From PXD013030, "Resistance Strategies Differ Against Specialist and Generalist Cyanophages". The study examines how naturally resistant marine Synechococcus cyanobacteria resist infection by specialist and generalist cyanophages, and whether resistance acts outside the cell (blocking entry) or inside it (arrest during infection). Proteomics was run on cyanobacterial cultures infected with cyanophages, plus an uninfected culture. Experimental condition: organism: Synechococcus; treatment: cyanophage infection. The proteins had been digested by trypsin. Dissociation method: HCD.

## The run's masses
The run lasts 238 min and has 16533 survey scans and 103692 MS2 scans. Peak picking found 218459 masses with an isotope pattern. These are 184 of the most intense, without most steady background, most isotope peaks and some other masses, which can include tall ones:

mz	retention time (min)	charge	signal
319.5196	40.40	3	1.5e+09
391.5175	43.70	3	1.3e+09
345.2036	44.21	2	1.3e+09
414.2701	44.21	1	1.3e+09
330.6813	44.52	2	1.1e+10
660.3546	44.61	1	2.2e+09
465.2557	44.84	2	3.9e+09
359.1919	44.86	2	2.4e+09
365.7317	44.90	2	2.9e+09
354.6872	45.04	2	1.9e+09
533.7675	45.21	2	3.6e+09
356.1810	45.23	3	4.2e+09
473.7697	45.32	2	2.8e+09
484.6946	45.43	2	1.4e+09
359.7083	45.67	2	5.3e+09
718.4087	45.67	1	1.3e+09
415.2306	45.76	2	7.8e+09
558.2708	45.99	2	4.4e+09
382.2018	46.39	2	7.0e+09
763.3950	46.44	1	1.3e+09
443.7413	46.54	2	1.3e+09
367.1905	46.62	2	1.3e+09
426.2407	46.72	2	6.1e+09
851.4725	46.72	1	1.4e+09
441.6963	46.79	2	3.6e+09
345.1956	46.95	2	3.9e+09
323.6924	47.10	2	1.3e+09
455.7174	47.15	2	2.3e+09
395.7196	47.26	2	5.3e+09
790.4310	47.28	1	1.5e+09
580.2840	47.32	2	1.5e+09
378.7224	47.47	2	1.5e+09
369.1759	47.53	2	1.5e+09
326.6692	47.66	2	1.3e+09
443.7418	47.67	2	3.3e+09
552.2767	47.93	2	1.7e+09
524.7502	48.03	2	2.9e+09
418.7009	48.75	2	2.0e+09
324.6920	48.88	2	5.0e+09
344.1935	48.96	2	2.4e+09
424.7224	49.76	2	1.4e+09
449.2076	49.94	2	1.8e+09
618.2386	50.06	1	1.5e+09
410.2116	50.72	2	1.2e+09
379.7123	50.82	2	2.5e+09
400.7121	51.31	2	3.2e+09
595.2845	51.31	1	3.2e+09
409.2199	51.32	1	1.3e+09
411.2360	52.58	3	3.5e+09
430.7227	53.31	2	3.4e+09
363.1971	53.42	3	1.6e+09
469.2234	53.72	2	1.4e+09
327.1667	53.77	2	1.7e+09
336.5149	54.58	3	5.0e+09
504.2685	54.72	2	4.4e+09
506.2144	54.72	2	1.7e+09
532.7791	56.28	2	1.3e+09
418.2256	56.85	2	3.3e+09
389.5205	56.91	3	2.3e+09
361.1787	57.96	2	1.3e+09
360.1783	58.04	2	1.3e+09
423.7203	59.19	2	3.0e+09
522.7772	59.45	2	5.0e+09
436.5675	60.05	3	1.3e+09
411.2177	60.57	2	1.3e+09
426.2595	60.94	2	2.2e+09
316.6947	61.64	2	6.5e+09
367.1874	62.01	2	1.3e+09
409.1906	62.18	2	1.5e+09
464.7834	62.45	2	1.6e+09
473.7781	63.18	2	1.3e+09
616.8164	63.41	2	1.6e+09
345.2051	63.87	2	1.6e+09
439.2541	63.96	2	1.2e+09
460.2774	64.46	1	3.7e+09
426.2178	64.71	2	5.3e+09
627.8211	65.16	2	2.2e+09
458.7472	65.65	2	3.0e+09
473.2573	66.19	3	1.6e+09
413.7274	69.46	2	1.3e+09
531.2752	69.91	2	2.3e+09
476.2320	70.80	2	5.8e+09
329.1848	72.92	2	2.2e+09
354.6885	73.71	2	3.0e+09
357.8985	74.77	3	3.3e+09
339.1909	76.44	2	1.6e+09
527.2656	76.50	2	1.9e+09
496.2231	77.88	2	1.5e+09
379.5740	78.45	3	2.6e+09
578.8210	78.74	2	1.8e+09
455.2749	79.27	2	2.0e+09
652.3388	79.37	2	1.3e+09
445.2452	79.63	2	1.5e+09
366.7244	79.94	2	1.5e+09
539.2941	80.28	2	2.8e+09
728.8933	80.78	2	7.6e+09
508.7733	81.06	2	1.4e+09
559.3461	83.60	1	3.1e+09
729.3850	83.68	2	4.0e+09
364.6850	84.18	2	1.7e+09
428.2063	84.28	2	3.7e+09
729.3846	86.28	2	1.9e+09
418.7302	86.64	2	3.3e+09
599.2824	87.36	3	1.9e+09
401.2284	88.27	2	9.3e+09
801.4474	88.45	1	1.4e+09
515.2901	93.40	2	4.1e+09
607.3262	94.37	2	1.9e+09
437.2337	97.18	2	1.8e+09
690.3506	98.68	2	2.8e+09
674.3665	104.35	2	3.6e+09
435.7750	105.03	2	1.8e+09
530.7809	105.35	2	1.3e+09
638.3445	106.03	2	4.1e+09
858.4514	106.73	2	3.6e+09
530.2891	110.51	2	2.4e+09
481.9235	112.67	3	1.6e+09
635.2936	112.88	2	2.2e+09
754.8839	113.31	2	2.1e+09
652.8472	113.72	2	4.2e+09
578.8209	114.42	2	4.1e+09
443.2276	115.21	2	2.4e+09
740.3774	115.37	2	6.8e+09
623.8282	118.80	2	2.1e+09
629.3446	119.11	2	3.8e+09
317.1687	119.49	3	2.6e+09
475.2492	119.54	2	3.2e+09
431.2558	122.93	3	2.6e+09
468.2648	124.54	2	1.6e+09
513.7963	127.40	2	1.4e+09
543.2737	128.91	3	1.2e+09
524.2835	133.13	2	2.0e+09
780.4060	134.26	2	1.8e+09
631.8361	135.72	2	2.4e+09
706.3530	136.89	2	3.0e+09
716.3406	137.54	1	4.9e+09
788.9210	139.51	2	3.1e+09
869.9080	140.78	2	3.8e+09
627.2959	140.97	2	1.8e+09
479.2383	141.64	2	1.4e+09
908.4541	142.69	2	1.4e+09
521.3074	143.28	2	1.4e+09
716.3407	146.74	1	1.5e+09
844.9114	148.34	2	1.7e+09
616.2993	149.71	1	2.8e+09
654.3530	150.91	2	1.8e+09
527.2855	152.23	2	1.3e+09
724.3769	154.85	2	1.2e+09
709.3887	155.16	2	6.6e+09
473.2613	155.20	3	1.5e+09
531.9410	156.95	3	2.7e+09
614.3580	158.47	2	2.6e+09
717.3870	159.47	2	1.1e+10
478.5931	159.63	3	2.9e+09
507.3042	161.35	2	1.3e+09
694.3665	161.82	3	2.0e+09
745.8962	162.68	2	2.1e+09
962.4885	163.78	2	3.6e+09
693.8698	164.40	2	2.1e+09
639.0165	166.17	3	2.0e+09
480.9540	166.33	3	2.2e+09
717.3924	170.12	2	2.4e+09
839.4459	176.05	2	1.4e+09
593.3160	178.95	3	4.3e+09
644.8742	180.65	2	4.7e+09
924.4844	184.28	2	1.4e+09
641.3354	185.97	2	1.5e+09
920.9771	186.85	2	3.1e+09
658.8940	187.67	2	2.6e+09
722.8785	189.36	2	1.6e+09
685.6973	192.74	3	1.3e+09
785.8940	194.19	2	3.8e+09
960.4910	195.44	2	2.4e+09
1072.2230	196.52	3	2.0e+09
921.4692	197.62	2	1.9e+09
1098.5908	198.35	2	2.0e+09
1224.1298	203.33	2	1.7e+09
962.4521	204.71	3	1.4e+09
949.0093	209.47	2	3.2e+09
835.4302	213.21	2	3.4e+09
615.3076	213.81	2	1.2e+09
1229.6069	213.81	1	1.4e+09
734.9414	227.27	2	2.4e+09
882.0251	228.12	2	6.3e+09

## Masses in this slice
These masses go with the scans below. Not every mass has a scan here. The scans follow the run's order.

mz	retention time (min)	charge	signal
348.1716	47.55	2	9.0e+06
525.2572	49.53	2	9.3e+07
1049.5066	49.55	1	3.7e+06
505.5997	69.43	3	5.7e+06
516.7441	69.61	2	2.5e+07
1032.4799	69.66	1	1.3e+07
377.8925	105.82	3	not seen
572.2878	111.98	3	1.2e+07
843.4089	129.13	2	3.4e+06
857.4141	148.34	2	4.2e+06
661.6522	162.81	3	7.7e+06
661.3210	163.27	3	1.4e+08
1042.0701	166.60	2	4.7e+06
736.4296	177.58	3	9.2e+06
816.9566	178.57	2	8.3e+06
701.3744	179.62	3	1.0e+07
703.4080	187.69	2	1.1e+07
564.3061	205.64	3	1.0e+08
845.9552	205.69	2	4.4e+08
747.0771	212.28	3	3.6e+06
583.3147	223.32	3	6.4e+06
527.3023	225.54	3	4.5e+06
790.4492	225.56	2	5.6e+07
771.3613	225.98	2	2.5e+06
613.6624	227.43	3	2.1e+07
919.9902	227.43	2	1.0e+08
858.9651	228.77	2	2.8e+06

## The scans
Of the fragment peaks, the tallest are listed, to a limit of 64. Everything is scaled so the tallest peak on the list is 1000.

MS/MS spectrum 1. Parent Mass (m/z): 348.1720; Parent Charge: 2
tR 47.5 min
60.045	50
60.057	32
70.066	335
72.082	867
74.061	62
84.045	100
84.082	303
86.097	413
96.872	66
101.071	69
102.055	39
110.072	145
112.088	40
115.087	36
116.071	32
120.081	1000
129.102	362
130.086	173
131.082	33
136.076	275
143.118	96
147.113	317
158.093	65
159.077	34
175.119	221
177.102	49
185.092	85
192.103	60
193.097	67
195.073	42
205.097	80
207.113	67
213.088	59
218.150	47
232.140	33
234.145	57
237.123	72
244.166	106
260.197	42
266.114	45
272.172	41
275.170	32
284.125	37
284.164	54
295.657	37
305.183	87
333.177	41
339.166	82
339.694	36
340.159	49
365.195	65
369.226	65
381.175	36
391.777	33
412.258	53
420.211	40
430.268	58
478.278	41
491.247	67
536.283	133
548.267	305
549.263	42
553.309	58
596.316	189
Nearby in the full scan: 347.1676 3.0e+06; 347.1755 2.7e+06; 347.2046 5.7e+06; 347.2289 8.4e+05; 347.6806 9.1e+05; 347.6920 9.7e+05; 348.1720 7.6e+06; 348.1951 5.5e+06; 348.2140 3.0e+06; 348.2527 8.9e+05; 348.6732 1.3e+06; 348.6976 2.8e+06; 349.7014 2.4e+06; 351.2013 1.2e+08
Identified fragments: y1 +K (147.113), y3 +GT (305.183), y4 +D (420.211), y5 +A (491.247), y6 +G (548.267), b2 +FG (205.097), y1-18 (129.102), y1-17 (130.086), y5-18(2+) (237.123), a2 (177.102), p-18(2+) (339.166), imm(T) (74.061), imm(K-17) (84.082), imm(F) (120.081)
Proposed peptide: FGADGTK
Reliability: firm

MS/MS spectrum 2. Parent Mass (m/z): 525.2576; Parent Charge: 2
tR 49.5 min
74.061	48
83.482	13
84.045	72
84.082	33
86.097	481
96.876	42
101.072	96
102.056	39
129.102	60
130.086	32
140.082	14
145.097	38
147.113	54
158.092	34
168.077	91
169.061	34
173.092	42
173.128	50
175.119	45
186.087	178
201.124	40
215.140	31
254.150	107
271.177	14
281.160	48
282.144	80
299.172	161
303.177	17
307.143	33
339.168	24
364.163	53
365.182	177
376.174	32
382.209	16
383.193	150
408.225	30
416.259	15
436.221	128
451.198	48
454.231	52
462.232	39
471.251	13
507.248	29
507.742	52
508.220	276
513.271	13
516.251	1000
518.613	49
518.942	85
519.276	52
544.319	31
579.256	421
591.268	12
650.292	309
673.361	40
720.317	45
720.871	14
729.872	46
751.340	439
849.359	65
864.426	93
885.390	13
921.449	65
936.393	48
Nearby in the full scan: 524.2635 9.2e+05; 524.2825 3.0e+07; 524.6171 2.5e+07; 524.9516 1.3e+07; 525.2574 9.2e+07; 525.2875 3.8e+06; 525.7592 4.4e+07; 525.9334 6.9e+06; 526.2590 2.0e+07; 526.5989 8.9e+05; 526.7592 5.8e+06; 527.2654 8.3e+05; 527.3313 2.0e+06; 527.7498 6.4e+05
Identified fragments: y1 +K (147.113), y2 +C[+57.0215] (307.143), y3 +G (364.163), y4 +S (451.198), y5 +G (508.220), y6 +A (579.256), y7 +A (650.292), y8 +T (751.340), y8(2+) (376.174), y9 +I (864.426), y10 +G (921.449), b2 +QG (186.087), b3 +I (299.172), b5 +TA (471.251), y1-18 (129.102), y1-17 (130.086), b2-18 (168.077), b2-17 (169.061), b3-18 (281.160), b3-17 (282.144), b4-18 (382.209), b4-17 (383.193), b5-17 (454.231), b10-18 (885.390), a1 (101.072), a2 (158.092), a3 (271.177), p-18(2+) (516.251), internal TA-28 (145.097), internal TA (173.092), internal IT (215.140), imm(T) (74.061), imm(Q-17) (84.045), imm(K-17) (84.082), imm(L/I) (86.097)
Proposed peptide: QGITAAGSGC[+57.0215]K
Reliability: firm

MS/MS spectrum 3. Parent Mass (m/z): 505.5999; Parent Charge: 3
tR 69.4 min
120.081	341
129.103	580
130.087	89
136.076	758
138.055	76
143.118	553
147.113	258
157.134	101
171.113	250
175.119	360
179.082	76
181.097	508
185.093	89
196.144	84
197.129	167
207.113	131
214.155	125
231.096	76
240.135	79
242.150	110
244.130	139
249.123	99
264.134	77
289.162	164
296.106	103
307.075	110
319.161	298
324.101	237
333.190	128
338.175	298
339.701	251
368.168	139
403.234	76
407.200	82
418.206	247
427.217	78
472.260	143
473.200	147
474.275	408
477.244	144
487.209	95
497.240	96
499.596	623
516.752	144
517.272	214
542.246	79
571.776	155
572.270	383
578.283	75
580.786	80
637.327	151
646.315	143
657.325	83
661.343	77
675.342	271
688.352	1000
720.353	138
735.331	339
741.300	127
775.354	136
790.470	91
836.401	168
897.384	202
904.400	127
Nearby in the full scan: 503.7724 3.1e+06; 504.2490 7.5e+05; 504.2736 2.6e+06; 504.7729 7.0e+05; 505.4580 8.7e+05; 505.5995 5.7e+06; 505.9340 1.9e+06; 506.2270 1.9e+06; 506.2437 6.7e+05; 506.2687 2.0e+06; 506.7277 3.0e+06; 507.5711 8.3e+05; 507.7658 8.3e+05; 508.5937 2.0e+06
Identified fragments: y1 +R (175.119), y2 +N (289.162), y3 +E (418.206), y4 +V (517.272), y5 +E (646.315), y6 +E (775.354), y7 +E (904.400), y8(2+) +K (516.752), y9(2+) +Q (580.786), y10(2+) +I (637.327), b2 +QL (242.150), y9-18(2+) (571.776), y9-17(2+) (572.270), a2 (214.155), p-18(3+) (499.596)
Proposed peptide: QLIQKEEEVENR
Reliability: firm

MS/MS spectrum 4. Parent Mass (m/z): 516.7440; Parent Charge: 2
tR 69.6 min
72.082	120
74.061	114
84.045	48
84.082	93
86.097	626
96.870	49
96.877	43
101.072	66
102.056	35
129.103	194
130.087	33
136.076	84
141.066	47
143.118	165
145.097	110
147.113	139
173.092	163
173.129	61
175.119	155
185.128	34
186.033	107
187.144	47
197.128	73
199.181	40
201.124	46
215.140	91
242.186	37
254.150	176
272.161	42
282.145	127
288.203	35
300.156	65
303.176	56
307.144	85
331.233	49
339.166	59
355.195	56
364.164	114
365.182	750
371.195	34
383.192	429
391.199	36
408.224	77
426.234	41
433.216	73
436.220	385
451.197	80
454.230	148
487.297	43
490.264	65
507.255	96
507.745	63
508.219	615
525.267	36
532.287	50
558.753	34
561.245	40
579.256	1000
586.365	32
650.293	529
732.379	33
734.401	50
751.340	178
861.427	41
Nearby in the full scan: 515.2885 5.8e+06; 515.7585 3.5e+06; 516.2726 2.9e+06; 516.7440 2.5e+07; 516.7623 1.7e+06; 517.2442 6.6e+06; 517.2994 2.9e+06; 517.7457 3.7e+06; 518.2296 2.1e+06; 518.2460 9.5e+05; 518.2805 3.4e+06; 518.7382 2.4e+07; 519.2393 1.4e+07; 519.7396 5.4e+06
Compared with scan 2, this peptide measures about 17.03 Da lighter. Recurring here: scan 2's y1, y2, y3, y4, y5, y6, y7 and y8. Shifted by that mass: that scan's b3 to 282.145, b5 to 454.230.
Identified fragments: y1 +K (147.113), y2 +C[+57.0215] (307.144), y3 +G (364.164), y4 +S (451.197), y5 +G (508.219), y6 +A (579.256), y7 +A (650.293), y8 +T (751.340), b3 +[-17.0265]-QGI (282.145), b4 +T (383.192), b5 +A (454.230), b6 +A (525.267), y1-18 (129.103), y1-17 (130.087), y6-18 (561.245), b4-18 (365.182), b5-18 (436.220), b6-18 (507.255), a1 (84.045), a2 (141.066), a3 (254.150), a4 (355.195), a5 (426.234), internal TA-28 (145.097), internal TA (173.092), internal IT-28 (187.144), internal IT-18 (197.128), internal IT (215.140), internal GIT (272.161), imm(T) (74.061), imm(K-17) (84.082), imm(L/I) (86.097), imm(Q) (101.072)
Proposed peptide: [-17.0265]-QGITAAGSGC[+57.0215]K
Reliability: firm

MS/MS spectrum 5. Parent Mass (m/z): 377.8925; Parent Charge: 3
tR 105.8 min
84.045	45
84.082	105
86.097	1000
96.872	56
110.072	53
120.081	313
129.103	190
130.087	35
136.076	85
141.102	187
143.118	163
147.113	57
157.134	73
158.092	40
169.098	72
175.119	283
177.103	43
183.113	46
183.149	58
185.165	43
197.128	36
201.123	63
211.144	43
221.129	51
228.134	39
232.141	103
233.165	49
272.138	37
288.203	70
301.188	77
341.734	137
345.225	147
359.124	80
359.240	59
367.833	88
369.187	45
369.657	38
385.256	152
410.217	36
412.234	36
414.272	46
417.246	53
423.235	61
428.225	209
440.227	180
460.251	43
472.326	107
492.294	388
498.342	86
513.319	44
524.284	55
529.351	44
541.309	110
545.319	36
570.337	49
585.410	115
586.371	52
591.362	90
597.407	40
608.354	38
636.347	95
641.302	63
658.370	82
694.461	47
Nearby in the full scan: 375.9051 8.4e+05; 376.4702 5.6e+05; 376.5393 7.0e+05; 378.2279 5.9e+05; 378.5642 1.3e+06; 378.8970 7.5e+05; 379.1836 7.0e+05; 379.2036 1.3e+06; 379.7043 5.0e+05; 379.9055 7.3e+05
Identified fragments: y1 +R (175.119), y2 +G (232.141), y3 +I (345.225), y4 +F (492.294), y5 +V (591.362), b3 +[+57.0215]-KNQ (428.225), b4 +L (541.309), y1-17 (158.092), b3-18 (410.217), b4-17 (524.284), a4 (513.319), imm(Q-17) (84.045), imm(K-17) (84.082), imm(L/I) (86.097), imm(F) (120.081)
Proposed peptide: [+57.0215]-KNQLVFIGR
Reliability: speculative
Could also be: K[+57.0215]NQLVFIGR, speculative
The peaks do not settle the modification site.

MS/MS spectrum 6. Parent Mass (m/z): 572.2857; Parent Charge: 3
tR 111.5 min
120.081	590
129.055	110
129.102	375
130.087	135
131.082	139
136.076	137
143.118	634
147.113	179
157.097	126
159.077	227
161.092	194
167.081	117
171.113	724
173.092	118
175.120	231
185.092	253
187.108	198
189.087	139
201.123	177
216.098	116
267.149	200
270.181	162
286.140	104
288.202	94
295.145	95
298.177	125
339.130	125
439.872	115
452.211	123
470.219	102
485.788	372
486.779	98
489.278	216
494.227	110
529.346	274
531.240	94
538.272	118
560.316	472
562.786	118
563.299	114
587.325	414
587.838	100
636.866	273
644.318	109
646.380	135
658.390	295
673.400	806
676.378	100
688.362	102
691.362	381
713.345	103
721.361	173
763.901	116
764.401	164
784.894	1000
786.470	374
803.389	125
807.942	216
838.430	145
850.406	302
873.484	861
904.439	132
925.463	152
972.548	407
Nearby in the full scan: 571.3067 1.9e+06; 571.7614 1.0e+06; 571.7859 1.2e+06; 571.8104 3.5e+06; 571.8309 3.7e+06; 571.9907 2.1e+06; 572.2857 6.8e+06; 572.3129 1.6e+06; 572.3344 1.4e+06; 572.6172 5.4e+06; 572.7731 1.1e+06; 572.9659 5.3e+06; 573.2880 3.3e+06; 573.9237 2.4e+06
Identified fragments: y1 +R (175.120), a2 (171.113), imm(F) (120.081)
Proposed peptide: TPATVAAIHDSAFEQ[+0.9840]R
Reliability: speculative

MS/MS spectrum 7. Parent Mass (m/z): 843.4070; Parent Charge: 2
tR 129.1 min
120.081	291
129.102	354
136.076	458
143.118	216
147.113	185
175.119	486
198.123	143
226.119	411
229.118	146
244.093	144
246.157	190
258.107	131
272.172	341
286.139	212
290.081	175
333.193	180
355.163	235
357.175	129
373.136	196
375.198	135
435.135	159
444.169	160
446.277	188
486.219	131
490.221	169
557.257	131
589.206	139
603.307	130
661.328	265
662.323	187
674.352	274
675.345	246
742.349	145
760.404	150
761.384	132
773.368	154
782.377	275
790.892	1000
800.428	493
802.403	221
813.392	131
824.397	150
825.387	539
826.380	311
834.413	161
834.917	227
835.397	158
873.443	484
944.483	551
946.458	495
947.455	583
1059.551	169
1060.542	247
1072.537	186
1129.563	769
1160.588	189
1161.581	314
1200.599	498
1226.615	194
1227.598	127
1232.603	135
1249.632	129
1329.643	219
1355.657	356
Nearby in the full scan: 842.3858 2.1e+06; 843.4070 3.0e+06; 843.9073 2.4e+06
Identified fragments: y1 +R (175.119), y2 +A (246.157), y3 +E (375.198), y4 +D (490.221), y5 +L (603.307), y6 +A (674.352), y7 +Q (802.403), y8 +A (873.443), y9 +A (944.483), y10 +Q (1072.537), y11 +G (1129.563), y12 +A (1200.599), y13 +E (1329.643), b2 +LD (229.118), b3 +G (286.139), b4 +A (357.175), b5 +E (486.219), b6 +A (557.257), b8 +GQ (742.349), p-18(2+) (834.413), internal DGA (244.093), internal GAE (258.107), internal DGAE (373.136), p-18(2+) iso1 (834.917)
Proposed peptide: LDGAEAGQAAQALDEAR
Reliability: firm

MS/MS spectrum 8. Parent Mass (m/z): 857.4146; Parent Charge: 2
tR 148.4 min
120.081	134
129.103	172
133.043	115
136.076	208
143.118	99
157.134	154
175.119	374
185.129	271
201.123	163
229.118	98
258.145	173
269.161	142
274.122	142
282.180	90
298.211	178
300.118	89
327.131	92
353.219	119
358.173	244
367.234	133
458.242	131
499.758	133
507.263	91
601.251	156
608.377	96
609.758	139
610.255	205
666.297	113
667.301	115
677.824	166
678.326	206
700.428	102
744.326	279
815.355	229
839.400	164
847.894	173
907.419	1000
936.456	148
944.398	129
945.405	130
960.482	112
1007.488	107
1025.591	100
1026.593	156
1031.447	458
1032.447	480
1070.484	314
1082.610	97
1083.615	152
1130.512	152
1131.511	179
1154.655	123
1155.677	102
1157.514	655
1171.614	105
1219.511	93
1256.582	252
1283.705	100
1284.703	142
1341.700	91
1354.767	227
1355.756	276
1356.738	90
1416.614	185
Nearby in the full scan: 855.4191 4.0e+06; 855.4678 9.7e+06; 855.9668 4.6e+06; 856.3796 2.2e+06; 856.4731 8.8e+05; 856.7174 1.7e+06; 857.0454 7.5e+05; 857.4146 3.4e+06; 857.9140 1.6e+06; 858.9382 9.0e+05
Identified fragments: y4 (507.263), y8 (907.419), y9 +Y (1070.484), y10 +S (1157.514), y11 +V (1256.582), y12 +C[+57.0215] (1416.614), b2 +AL (185.129), b3 +L (298.211), b4 +C[+57.0215] (458.242), y1-18 (129.103), a2 (157.134), imm(C(cam)) (133.043), imm(Y) (136.076)
Proposed peptide: ALLC[+57.0215]VSYPTSDC[+57.0215]SIK
Reliability: firm

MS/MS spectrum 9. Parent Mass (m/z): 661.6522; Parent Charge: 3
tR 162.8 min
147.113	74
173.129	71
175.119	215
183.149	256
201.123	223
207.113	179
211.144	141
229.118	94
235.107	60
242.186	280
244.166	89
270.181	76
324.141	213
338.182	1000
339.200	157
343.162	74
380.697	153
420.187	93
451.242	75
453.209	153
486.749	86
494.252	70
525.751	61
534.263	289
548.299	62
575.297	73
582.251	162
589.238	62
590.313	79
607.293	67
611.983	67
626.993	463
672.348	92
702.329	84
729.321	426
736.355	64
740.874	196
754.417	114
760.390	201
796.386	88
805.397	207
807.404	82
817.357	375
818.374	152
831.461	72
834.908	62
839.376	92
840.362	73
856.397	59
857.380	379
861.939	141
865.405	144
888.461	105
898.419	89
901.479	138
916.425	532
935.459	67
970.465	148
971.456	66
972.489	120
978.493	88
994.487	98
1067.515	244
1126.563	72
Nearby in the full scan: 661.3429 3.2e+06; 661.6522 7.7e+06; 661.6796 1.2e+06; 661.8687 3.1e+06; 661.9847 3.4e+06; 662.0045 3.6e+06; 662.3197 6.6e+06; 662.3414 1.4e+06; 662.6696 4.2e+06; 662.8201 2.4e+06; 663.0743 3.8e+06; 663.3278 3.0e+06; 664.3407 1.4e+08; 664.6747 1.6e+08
Identified fragments: y1 +R (175.119), y2 +Y (338.182), y3 +N[+0.9840] (453.209), y4 +E (582.251), y5 +F (729.321), y6 +Q (857.380), y7 +L (970.465), y8 +P (1067.515), y8(2+) (534.263), b6 (702.329), b7 +D (817.357), b8 +V (916.425), b10 +PL (1126.563), y6-18 (839.376), y6-18(2+) (420.187), y8-17(2+) (525.751), b8-18 (898.419), internal PL-28 (183.149), internal LD-28 (201.123), internal PL (211.144), internal LD (229.118), internal PLQ (339.200)
Proposed peptide: SKEDELDVPLQFEN[+0.9840]YR
Reliability: firm

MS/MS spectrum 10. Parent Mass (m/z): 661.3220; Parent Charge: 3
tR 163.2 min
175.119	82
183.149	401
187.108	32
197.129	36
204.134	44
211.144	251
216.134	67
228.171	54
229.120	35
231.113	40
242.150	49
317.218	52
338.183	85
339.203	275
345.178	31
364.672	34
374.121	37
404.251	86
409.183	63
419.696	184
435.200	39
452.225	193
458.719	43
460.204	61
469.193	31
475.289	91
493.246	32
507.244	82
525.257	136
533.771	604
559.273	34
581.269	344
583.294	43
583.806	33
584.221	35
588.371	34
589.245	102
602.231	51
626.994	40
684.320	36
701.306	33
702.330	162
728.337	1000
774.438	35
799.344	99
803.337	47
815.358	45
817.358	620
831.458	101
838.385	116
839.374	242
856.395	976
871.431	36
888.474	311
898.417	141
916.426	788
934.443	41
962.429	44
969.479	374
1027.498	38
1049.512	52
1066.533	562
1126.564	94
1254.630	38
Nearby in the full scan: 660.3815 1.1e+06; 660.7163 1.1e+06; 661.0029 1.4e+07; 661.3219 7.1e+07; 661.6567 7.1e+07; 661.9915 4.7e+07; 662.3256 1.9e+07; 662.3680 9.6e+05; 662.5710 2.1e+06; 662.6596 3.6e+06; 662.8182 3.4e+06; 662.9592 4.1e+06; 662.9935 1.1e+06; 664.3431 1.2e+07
Against scan 9, this peptide measures about 0.99 Da lighter. Shared peaks include scan 9's b6, b7, b8, b10, y1 and y2. Shifted by that mass: scan 9's y3 to 452.225, y4 to 581.269, y5 to 728.337, y6 to 856.395, y7 to 969.479.
Identified fragments: y1 +R (175.119), y2 +Y (338.183), y3 +N (452.225), y4 +E (581.269), y5 +F (728.337), y5(2+) (364.672), y6 +Q (856.395), y7 +L (969.479), y8 +P (1066.533), y8(2+) (533.771), b2 +SK (216.134), b3 +E (345.178), b4 +D (460.204), b5 +E (589.245), b6 +L (702.330), b7 +D (817.358), b7(2+) (409.183), b8 +V (916.426), b8(2+) (458.719), b9(2+) +P (507.244), b10 +L (1126.564), b11 +Q (1254.630), y3-17 (435.200), y6-18 (838.385), y6-17 (839.374), y6-18(2+) (419.696), y8-17 (1049.512), y8-17(2+) (525.257), b6-18 (684.320), b7-18 (799.344), b8-18 (898.417), internal PL-28 (183.149), internal VP (197.129), internal PL (211.144), internal LD (229.120), internal LQ (242.150), internal PLQ (339.203), internal EDE (374.121)
Proposed peptide: SKEDELDVPLQFENYR
Reliability: firm

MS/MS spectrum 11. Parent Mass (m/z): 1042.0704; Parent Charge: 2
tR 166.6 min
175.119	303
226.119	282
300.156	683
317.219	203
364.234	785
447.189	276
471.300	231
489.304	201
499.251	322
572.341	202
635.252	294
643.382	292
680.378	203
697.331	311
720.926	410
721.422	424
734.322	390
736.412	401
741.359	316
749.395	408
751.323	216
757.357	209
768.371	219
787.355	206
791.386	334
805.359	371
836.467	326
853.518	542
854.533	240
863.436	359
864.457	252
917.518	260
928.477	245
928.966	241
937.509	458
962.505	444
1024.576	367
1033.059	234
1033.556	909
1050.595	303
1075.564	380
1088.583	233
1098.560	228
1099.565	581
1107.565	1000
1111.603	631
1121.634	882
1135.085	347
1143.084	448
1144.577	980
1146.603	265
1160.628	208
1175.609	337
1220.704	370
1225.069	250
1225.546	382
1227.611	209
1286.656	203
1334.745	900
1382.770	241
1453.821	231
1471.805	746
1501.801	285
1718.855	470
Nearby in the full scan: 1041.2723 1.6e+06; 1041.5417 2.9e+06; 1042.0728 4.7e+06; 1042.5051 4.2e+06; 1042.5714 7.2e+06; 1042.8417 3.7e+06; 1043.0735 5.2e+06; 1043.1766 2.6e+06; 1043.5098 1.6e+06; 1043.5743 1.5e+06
Identified fragments: y1 +R (175.119), y5 (680.378), y7 +GV (836.467), y8 +T (937.509), y9 +L (1050.595), y10 +A (1121.634), y11 +V (1220.704), y12 +N (1334.745), y13 +H (1471.805), y13(2+) (736.412), b5 (499.251), b7 +LH (749.395), b8 +N (863.436), b9 +V (962.505), b10 +A (1033.556), p-18(2+) (1033.059)
Proposed peptide: LNEAALHNVALTGVQLTYR
Reliability: firm

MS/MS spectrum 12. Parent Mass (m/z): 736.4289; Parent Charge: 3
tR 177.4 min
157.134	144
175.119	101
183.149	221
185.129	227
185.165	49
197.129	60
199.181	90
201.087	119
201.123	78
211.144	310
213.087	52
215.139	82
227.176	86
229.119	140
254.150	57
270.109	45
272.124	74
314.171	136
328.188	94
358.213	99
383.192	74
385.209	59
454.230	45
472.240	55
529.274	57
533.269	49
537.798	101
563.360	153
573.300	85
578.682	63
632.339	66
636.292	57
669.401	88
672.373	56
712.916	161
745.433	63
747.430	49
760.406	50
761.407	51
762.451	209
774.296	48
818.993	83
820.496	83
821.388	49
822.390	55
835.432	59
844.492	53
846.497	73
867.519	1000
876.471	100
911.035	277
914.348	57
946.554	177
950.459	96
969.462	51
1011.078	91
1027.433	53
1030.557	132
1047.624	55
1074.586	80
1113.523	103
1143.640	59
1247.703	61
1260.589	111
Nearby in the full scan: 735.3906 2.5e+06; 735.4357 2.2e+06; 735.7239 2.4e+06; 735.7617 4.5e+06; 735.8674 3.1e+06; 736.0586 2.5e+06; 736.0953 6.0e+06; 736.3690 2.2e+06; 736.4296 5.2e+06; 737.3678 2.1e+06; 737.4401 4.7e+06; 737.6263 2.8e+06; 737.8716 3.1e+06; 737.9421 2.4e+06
Identified fragments: y1 +R (175.119), y10(2+) (563.360), y12(2+) +PD (669.401), y13(2+) +S (712.916), y14(2+) +V (762.451), y15(2+) +I (818.993), y16(2+) +P (867.519), y17(2+) +S (911.035), y18(2+) +A (946.554), y19(2+) +E (1011.078), b2 +LA (185.129), b3 +E (314.171), b4 +A (385.209), b5 +S (472.240), b5-18 (454.230), a2 (157.134), internal PI-28 (183.149), internal LT-18 (197.129), internal AE (201.087), internal TV (201.123), internal PI (211.144), internal PD (213.087), internal LT (215.139), internal PDG (270.109), internal AEA (272.124), internal PDGL (383.192)
Proposed peptide: LAEASPIVSPDGLTVTIPLRR picked at isotope +2
Reliability: firm

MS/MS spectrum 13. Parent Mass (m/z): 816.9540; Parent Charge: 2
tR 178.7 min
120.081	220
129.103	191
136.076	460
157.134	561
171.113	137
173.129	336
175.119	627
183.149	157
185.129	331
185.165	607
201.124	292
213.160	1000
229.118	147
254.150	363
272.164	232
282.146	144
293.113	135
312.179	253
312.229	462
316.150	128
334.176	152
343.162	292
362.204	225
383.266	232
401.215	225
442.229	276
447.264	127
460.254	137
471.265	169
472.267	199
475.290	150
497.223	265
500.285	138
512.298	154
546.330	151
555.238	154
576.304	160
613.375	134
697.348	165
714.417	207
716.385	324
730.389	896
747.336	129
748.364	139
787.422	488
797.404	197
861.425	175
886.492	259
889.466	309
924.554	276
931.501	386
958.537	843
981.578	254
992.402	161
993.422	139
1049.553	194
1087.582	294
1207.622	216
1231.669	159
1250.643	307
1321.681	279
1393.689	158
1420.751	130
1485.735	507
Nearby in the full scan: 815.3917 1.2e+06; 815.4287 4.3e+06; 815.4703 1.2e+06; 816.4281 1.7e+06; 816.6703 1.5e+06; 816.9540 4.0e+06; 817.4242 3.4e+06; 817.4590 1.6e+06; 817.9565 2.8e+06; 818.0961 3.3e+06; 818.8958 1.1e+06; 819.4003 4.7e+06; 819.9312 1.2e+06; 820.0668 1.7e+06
Identified fragments: y4 (362.204), y5 +I (475.290), y9 (958.537), y11 +YE (1250.643), y12 +A (1321.681), y13 +V (1420.751), b2 +LV (213.160), b3 +V (312.229), b4 +A (383.266), b5 +Y (546.330), b9 (1087.582), y1-18 (129.103), y7-18 (730.389), a2 (185.165), internal VAY (334.176), internal IW[+15.9949]AI (500.285), imm(Y) (136.076)
Proposed peptide: LVVAYEPIW[+15.9949]AIGTGK
Reliability: fair
Could also be: LVVAYEP[+15.9949]IWAIGTGK, speculative
The peaks do not settle the modification site.

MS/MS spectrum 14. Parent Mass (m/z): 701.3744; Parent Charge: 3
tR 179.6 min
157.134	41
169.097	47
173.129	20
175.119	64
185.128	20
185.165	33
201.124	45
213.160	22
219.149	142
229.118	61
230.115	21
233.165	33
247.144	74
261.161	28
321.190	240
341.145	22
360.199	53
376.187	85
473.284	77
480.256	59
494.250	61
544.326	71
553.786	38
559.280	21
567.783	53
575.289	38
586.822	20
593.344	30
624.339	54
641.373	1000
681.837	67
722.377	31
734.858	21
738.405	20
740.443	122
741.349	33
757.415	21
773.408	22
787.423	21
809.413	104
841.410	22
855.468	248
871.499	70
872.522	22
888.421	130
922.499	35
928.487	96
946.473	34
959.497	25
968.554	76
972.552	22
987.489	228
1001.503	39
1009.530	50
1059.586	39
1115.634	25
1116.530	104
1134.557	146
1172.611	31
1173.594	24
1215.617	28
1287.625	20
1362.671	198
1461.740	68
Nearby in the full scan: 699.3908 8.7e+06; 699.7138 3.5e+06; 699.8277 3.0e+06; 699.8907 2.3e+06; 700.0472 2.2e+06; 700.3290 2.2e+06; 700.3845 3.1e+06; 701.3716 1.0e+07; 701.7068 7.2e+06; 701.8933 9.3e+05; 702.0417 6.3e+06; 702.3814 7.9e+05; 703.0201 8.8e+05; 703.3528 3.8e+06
Identified fragments: y1 +R (175.119), y3 +GQ (360.199), y4 +L (473.284), y6 +PA (641.373), y6(2+) (321.190), y7 +V (740.443), y8 +D (855.468), y9 +L (968.554), y17(2+) (928.487), b2 +FV (247.144), b5 +DGR (575.289), b8 +PSE (888.421), b9 +V (987.489), b9(2+) (494.250), b10 +F (1134.557), b10(2+) (567.783), b12 +LD (1362.671), b12(2+) (681.837), b13 +V (1461.740), a2 (219.149), a9 (959.497), internal AL-28 (157.134), internal PA (169.097), internal AL (185.128), internal EV-28 (201.124), internal EV (229.118), internal FL-28 (233.165), internal FL (261.161), internal EVF (376.187)
Proposed peptide: FVDGRPSEVFLDVPALGQR
Reliability: firm

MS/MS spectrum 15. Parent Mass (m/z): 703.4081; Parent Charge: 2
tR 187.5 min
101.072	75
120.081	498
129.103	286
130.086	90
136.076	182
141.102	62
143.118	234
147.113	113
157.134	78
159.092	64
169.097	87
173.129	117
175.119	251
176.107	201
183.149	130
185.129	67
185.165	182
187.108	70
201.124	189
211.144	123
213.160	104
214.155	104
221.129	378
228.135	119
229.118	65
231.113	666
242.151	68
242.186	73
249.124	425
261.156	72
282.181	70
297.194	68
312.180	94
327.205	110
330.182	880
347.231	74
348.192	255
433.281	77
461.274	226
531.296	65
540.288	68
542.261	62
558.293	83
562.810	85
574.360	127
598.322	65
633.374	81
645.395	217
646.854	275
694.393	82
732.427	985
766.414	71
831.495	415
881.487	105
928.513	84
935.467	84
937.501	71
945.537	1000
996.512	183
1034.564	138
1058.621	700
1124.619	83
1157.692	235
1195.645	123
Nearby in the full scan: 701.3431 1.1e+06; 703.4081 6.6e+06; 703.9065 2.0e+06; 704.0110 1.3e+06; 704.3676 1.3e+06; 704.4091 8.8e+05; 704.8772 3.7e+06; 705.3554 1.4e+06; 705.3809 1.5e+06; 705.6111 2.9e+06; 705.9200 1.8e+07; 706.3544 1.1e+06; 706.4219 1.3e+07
Identified fragments: y1 +K (147.113), y3 +SL (347.231), y5 +LN (574.360), y6 +A (645.395), y7 +S (732.427), y8 +V (831.495), y10 +LN (1058.621), y11 +V (1157.692), b2 +FT (249.124), b3 +V (348.192), b4 +L (461.274), b9 (945.537), y1-18 (129.103), y1-17 (130.086), y2-18 (242.186), b2-18 (231.113), b3-18 (330.182), b5-17 (558.293), b9-17 (928.513), a2 (221.129), a4 (433.281), internal AL-28 (157.134), internal VS-18 (169.097), internal TV-28 (173.129), internal AL (185.129), internal VL-28 (185.165), internal VS (187.108), internal TV (201.124), internal VL (213.160), internal LN (228.135), internal VLN (327.205), imm(F) (120.081)
Proposed peptide: FTVLNVSALNSLK
Reliability: firm

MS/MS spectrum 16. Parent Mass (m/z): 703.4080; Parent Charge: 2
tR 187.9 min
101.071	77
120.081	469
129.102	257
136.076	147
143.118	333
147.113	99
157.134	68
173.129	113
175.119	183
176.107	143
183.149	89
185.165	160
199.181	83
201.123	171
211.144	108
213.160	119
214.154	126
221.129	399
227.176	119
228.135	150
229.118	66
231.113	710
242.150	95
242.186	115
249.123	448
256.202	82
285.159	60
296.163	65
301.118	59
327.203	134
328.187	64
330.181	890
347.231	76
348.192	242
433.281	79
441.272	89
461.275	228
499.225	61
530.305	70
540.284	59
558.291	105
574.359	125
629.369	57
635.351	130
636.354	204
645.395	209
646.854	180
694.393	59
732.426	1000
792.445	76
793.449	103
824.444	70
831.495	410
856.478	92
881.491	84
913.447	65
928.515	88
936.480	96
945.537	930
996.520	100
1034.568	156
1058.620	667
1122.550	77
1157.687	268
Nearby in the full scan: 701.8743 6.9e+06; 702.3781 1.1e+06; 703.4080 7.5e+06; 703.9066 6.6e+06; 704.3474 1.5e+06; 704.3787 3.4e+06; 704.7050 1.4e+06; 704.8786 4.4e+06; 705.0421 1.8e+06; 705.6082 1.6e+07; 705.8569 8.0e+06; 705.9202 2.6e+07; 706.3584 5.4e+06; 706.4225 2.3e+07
Same precursor as scan 15 and at about the same time. Recurring here: scan 15's y1, y3, y5, y6, y7, y8, y10 and y11.
Identified fragments: y1 +K (147.113), y3 +SL (347.231), y5 +LN (574.359), y6 +A (645.395), y7 +S (732.426), y8 +V (831.495), y10 +LN (1058.620), y11 +V (1157.687), b2 +FT (249.123), b3 +V (348.192), b4 +L (461.275), b9 (945.537), y1-18 (129.102), y2-18 (242.186), b2-18 (231.113), b3-18 (330.181), b5-17 (558.291), b9-17 (928.515), a2 (221.129), a4 (433.281), p-18(2+) (694.393), internal TV-28 (173.129), internal VL-28 (185.165), internal TV (201.123), internal VL (213.160), internal LN (228.135), internal VLN (327.203), imm(F) (120.081)
Proposed peptide: FTVLNVSALNSLK
Reliability: firm

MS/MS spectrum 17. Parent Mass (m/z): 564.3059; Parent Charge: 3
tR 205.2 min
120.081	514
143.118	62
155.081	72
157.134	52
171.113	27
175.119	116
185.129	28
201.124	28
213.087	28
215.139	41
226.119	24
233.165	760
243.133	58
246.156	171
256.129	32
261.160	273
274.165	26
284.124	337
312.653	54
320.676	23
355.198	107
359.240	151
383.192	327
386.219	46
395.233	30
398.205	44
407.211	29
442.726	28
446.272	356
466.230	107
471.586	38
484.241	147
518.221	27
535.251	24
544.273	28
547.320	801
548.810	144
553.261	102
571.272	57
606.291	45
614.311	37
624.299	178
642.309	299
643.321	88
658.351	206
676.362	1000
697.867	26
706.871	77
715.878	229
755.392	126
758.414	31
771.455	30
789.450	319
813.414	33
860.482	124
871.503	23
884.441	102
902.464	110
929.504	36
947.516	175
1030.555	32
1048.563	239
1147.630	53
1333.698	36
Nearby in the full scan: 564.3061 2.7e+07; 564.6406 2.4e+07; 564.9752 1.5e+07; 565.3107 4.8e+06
Identified fragments: y1 +R (175.119), y2 +A (246.156), y3 +L (359.240), y4 +S (446.272), y5 +T (547.320), y5(2+) (274.165), y6 +E (676.362), y7 +I (789.450), y8 +A (860.482), y9 +S (947.516), y10 +T (1048.563), y11 +V (1147.630), y13 +GE (1333.698), y14(2+) +P (715.878), b2 +FL (261.160), b5 +PGE (544.273), b9 (902.464), y6-18 (658.351), y7-18(2+) (386.219), y9-18 (929.504), y10-18 (1030.555), y14-18(2+) (706.871), b8-18 (813.414), a2 (233.165), internal PG (155.081), internal AI-28 (157.134), internal AI (185.129), internal VT (201.124), internal IE-28 (215.139), internal IE (243.133), internal PGE (284.124), internal PGEV (383.192), internal PGEVT (484.241), internal PGEVTS (571.272), imm(F) (120.081)
Proposed peptide: FLPGEVTSAIETSLAR
Reliability: firm

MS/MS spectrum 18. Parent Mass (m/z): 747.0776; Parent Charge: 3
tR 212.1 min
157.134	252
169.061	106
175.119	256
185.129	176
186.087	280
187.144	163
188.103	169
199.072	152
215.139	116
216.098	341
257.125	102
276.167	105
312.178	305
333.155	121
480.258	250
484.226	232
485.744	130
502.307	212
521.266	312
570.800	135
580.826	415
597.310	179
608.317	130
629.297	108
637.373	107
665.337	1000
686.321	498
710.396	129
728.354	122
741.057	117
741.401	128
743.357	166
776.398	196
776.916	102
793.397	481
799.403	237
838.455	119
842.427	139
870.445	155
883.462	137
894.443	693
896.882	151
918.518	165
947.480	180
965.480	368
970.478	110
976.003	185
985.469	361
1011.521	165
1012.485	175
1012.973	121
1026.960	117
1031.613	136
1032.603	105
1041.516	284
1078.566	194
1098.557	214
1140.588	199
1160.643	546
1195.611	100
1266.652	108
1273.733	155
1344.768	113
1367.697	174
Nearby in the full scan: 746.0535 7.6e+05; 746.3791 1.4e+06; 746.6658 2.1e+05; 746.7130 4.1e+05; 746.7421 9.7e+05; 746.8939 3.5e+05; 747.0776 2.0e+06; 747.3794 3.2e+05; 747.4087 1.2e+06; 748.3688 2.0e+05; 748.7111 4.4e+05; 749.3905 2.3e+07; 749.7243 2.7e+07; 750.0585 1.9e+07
Identified fragments: y1 +R (175.119), y2 +T (276.167), y4 +GF (480.258), y5 +Q (608.317), y6 +G (665.337), y7 +Q (793.397), y8 +T (894.443), y9 +A (965.480), y10 +L (1078.566), b2 +AL (185.129), b8 (918.518), b10 +LE (1160.643), b10(2+) (580.826), b11 +L (1273.733), b11(2+) (637.373), b12 +A (1344.768), a2 (157.134), p-17(3+) (741.057), internal QG (186.087), internal QQ (257.125), internal QGF (333.155)
Proposed peptide: ALQQVLHQLELATQGQGFTR picked at isotope +1
Reliability: firm

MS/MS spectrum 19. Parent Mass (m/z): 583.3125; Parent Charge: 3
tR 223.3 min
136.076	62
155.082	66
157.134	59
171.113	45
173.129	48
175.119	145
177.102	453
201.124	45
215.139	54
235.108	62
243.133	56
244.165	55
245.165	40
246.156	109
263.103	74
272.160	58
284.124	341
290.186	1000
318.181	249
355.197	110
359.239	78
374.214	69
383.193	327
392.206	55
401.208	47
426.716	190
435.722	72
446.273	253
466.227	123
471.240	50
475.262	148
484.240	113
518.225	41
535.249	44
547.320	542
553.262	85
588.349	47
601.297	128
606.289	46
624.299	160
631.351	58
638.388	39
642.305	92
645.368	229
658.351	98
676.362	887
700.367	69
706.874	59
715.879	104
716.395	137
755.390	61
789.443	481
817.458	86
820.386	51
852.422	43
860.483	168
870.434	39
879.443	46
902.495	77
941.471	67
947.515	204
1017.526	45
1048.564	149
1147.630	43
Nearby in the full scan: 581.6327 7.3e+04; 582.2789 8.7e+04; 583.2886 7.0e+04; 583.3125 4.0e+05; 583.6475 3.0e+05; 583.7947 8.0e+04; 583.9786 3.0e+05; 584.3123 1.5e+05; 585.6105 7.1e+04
Compared with scan 17, this peptide measures about 57.02 Da heavier. Shared peaks include scan 17's y5, y6, y7, y8, y9, y10, y11 and y14(2+). Moved by the same mass: scan 17's b2 to 318.181, b5 to 601.297.
Identified fragments: y1 +R (175.119), y2 +A (246.156), y3 +L (359.239), y4 +S (446.273), y5 +T (547.320), y6 +E (676.362), y7 +I (789.443), y8 +A (860.483), y9 +S (947.515), y10 +T (1048.564), y11 +V (1147.630), y14(2+) +PGE (715.879), b2 +[+57.0215]-FL (318.181), b5 +PGE (601.297), b6 +V (700.367), y6-18 (658.351), y14-18(2+) (706.874), b8-18 (870.434), b9-18 (941.471), a1 (177.102), a2 (290.186), internal PG (155.082), internal VT-28 (173.129), internal VT (201.124), internal IE-28 (215.139), internal IE (243.133), internal SAI (272.160), internal PGE (284.124), internal PGEV (383.193), internal PGEVT (484.240)
Proposed peptide: [+57.0215]-FLPGEVTSAIETSLAR
Reliability: tentative

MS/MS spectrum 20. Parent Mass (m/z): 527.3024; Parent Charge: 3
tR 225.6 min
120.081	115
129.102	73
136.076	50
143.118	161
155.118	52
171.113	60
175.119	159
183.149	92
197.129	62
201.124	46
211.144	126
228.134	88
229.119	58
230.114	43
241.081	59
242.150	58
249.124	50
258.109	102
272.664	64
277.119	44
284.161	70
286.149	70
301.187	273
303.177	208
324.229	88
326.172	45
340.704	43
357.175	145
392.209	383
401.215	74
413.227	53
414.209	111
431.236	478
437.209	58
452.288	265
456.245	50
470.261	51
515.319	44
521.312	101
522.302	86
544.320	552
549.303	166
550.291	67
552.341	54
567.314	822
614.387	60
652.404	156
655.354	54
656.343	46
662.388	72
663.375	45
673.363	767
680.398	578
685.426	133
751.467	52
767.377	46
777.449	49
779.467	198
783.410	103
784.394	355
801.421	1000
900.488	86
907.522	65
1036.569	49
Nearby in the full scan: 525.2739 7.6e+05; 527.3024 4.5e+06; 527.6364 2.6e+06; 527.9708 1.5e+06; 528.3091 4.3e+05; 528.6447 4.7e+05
Identified fragments: y1 +R (175.119), y2 +Q (303.177), y3 +Q (431.236), y4 +L (544.320), y4(2+) (272.664), y5 +E (673.363), y6 +Q (801.421), y6(2+) (401.215), y7 +V (900.488), b2 +PL (211.144), b3 +L (324.229), b4 +Q (452.288), b5 +D (567.314), b6 +L (680.398), b7 +V (779.467), b8 +Q (907.522), b9 +E (1036.569), y2-17 (286.149), y3-18 (413.227), y3-17 (414.209), y5-18 (655.354), y5-17 (656.343), y6-18 (783.410), y6-17 (784.394), y6-18(2+) (392.209), b5-18 (549.303), b5-17 (550.291), b6-18 (662.388), b6-17 (663.375), a2 (183.149), a6 (652.404), a7 (751.467), internal DL-28 (201.124), internal VQ (228.134), internal DL (229.119), internal QE-28 (230.114), internal LQ (242.150), internal QE (258.109), internal LQD (357.175), internal QDLV (456.245), internal LLQD (470.261)
Proposed peptide: PLLQDLVQELQQR
Reliability: good

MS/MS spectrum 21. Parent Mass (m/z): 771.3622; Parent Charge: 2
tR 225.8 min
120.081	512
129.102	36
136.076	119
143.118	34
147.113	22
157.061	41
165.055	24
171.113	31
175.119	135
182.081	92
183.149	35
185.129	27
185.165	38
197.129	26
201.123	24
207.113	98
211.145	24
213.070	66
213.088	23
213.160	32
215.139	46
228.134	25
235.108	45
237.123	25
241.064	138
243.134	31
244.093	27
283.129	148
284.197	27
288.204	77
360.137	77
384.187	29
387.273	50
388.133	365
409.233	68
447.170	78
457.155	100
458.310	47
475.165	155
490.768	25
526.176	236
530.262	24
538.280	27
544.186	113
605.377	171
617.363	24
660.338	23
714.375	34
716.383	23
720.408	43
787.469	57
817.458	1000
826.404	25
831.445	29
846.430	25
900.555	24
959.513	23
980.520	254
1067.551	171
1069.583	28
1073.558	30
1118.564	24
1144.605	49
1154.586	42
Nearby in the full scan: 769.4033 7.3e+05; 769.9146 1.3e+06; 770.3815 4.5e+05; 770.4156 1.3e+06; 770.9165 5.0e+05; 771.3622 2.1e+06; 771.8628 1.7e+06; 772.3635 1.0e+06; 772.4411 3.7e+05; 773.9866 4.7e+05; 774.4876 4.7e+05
Identified fragments: y1 +R (175.119), y2 +L (288.204), y3 +V (387.273), y4 +A (458.310), y5 +F (605.377), y6 +D (720.408), y7 +P (817.458), y7(2+) (409.233), y8 +Y (980.520), y8(2+) (490.768), y9 +S (1067.551), y10 +S (1154.586), b2 +C[+39.9949]P (241.064), b3 +F (388.133), b4 +S (475.165), b4-18 (457.155), b5-18 (544.186), a2 (213.070), a3 (360.137), a4 (447.170), internal AV-28 (143.118), internal AV (171.113), internal VL-28 (185.165), internal FS-28 (207.113), internal PD (213.088), internal VL (213.160), internal FS (235.108), internal AVL (284.197), internal PDFAV (530.262), imm(F) (120.081), imm(Y) (136.076)
Proposed peptide: C[+39.9949]PFSSYPDFAVLR
Reliability: fair

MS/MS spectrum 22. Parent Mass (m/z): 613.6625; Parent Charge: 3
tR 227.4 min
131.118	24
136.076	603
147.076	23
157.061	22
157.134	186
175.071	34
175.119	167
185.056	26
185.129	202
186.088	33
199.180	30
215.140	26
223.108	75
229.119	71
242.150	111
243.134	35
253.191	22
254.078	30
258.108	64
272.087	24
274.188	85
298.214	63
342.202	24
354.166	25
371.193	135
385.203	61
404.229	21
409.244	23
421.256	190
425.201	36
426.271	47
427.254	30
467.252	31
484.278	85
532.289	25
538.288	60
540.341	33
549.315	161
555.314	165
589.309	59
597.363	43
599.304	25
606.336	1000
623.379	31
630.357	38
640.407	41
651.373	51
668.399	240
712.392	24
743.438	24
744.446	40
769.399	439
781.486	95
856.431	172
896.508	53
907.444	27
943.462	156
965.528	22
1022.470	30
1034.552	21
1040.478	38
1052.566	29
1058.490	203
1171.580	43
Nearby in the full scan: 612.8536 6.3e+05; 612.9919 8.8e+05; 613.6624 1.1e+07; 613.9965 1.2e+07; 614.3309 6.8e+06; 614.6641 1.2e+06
Identified fragments: y1 +R (175.119), y2 +V (274.188), y3 +F (421.256), y4 +Q (549.315), y5 +G (606.336), y6 +Y (769.399), y6(2+) (385.203), y7 +S (856.431), y8 +S (943.462), y9 +D (1058.490), y10 +I (1171.580), b2 +AL (185.129), b3 +L (298.214), b4 +Q (426.271), b5 +E (555.314), b6 +L (668.399), b7 +I (781.486), b8 +D (896.508), y3-17 (404.229), y4-17 (532.289), y5-17 (589.309), y9-18 (1040.478), b4-17 (409.244), b5-17 (538.288), b6-17 (651.373), b9-18 (965.528), b10-18 (1052.566), a2 (157.134), a6 (640.407), internal SS-28 (147.076), internal SS-18 (157.061), internal SS (175.071), internal GQ (186.088), internal EL-28 (215.140), internal ID (229.119), internal LQ (242.150), internal EL (243.134), internal QE (258.108), internal LID (342.202), internal LQE (371.193), internal LLQE (484.278), imm(Y) (136.076)
Proposed peptide: ALLQELIDSSYGQFVR
Reliability: firm

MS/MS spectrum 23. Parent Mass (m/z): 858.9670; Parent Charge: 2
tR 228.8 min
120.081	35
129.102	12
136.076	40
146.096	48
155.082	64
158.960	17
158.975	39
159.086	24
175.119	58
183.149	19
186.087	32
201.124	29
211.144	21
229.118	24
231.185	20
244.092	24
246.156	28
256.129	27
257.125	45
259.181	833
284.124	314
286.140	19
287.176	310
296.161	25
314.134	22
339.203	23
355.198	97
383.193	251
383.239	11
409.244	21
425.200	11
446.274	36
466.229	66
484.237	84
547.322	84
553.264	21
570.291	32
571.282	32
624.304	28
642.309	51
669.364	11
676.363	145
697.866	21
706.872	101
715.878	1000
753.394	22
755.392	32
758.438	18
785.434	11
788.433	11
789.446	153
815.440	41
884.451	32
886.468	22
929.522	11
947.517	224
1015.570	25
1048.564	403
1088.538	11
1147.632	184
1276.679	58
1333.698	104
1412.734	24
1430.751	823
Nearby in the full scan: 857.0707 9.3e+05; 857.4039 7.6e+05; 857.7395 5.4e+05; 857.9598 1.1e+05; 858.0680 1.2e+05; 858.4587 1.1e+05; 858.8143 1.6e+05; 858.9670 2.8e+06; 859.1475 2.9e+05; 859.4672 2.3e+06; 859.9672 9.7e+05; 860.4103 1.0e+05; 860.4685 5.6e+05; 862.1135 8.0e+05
Compared with scan 17, this peptide measures about 26.02 Da heavier. Shared peaks include scan 17's y5, y6, y7, y9, y10, y11, y13 and y14(2+). Shifted by that mass: that scan's b2 to 287.176, b5 to 570.291.
Identified fragments: y1 +R (175.119), y2 +A (246.156), y4 +SL (446.274), y5 +T (547.322), y6 +E (676.363), y7 +I (789.446), y9 +SA (947.517), y10 +T (1048.564), y11 +V (1147.632), y12 +E (1276.679), y13 +G (1333.698), y14 +P (1430.751), y14(2+) (715.878), b2 +[+26.0157]-FL (287.176), b5 +PGE (570.291), b6 +V (669.364), y14-18 (1412.734), y14-18(2+) (706.872), a1 (146.096), a2 (259.181), internal PG (155.082), internal LP-28 (183.149), internal VT (201.124), internal LP (211.144), internal EV (229.118), internal PGE (284.124), internal GEV (286.140), internal PGEV (383.193), internal PGEVT (484.237), imm(F) (120.081)
Proposed peptide: [+26.0157]-FLPGEVTSAIETSLAR
Reliability: tentative

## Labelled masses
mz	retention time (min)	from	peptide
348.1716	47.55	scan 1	FGADGTK
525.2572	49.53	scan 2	QGITAAGSGC[+57.0215]K
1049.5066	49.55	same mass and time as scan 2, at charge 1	QGITAAGSGC[+57.0215]K
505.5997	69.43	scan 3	QLIQKEEEVENR
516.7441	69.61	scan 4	[-17.0265]-QGITAAGSGC[+57.0215]K
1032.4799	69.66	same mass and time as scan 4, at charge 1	[-17.0265]-QGITAAGSGC[+57.0215]K
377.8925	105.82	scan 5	[+57.0215]-KNQLVFIGR (only a guess)
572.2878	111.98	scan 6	TPATVAAIHDSAFEQ[+0.9840]R (only a guess)
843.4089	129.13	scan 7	LDGAEAGQAAQALDEAR
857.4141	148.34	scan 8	ALLC[+57.0215]VSYPTSDC[+57.0215]SIK
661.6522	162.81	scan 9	SKEDELDVPLQFEN[+0.9840]YR
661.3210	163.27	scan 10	SKEDELDVPLQFENYR
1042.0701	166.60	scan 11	LNEAALHNVALTGVQLTYR
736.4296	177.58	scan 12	LAEASPIVSPDGLTVTIPLRR picked at isotope +2
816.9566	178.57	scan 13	LVVAYEPIW[+15.9949]AIGTGK (uncertain)
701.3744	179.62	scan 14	FVDGRPSEVFLDVPALGQR
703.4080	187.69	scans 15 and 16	FTVLNVSALNSLK
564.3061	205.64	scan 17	FLPGEVTSAIETSLAR
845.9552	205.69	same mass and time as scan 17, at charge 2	FLPGEVTSAIETSLAR
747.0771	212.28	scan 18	ALQQVLHQLELATQGQGFTR picked at isotope +1
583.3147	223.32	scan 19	[+57.0215]-FLPGEVTSAIETSLAR (uncertain)
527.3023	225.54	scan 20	PLLQDLVQELQQR
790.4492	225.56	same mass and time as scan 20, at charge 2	PLLQDLVQELQQR
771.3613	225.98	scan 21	C[+39.9949]PFSSYPDFAVLR (uncertain)
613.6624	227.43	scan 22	ALLQELIDSSYGQFVR
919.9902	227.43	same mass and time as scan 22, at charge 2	ALLQELIDSSYGQFVR
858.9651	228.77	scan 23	[+26.0157]-FLPGEVTSAIETSLAR (uncertain)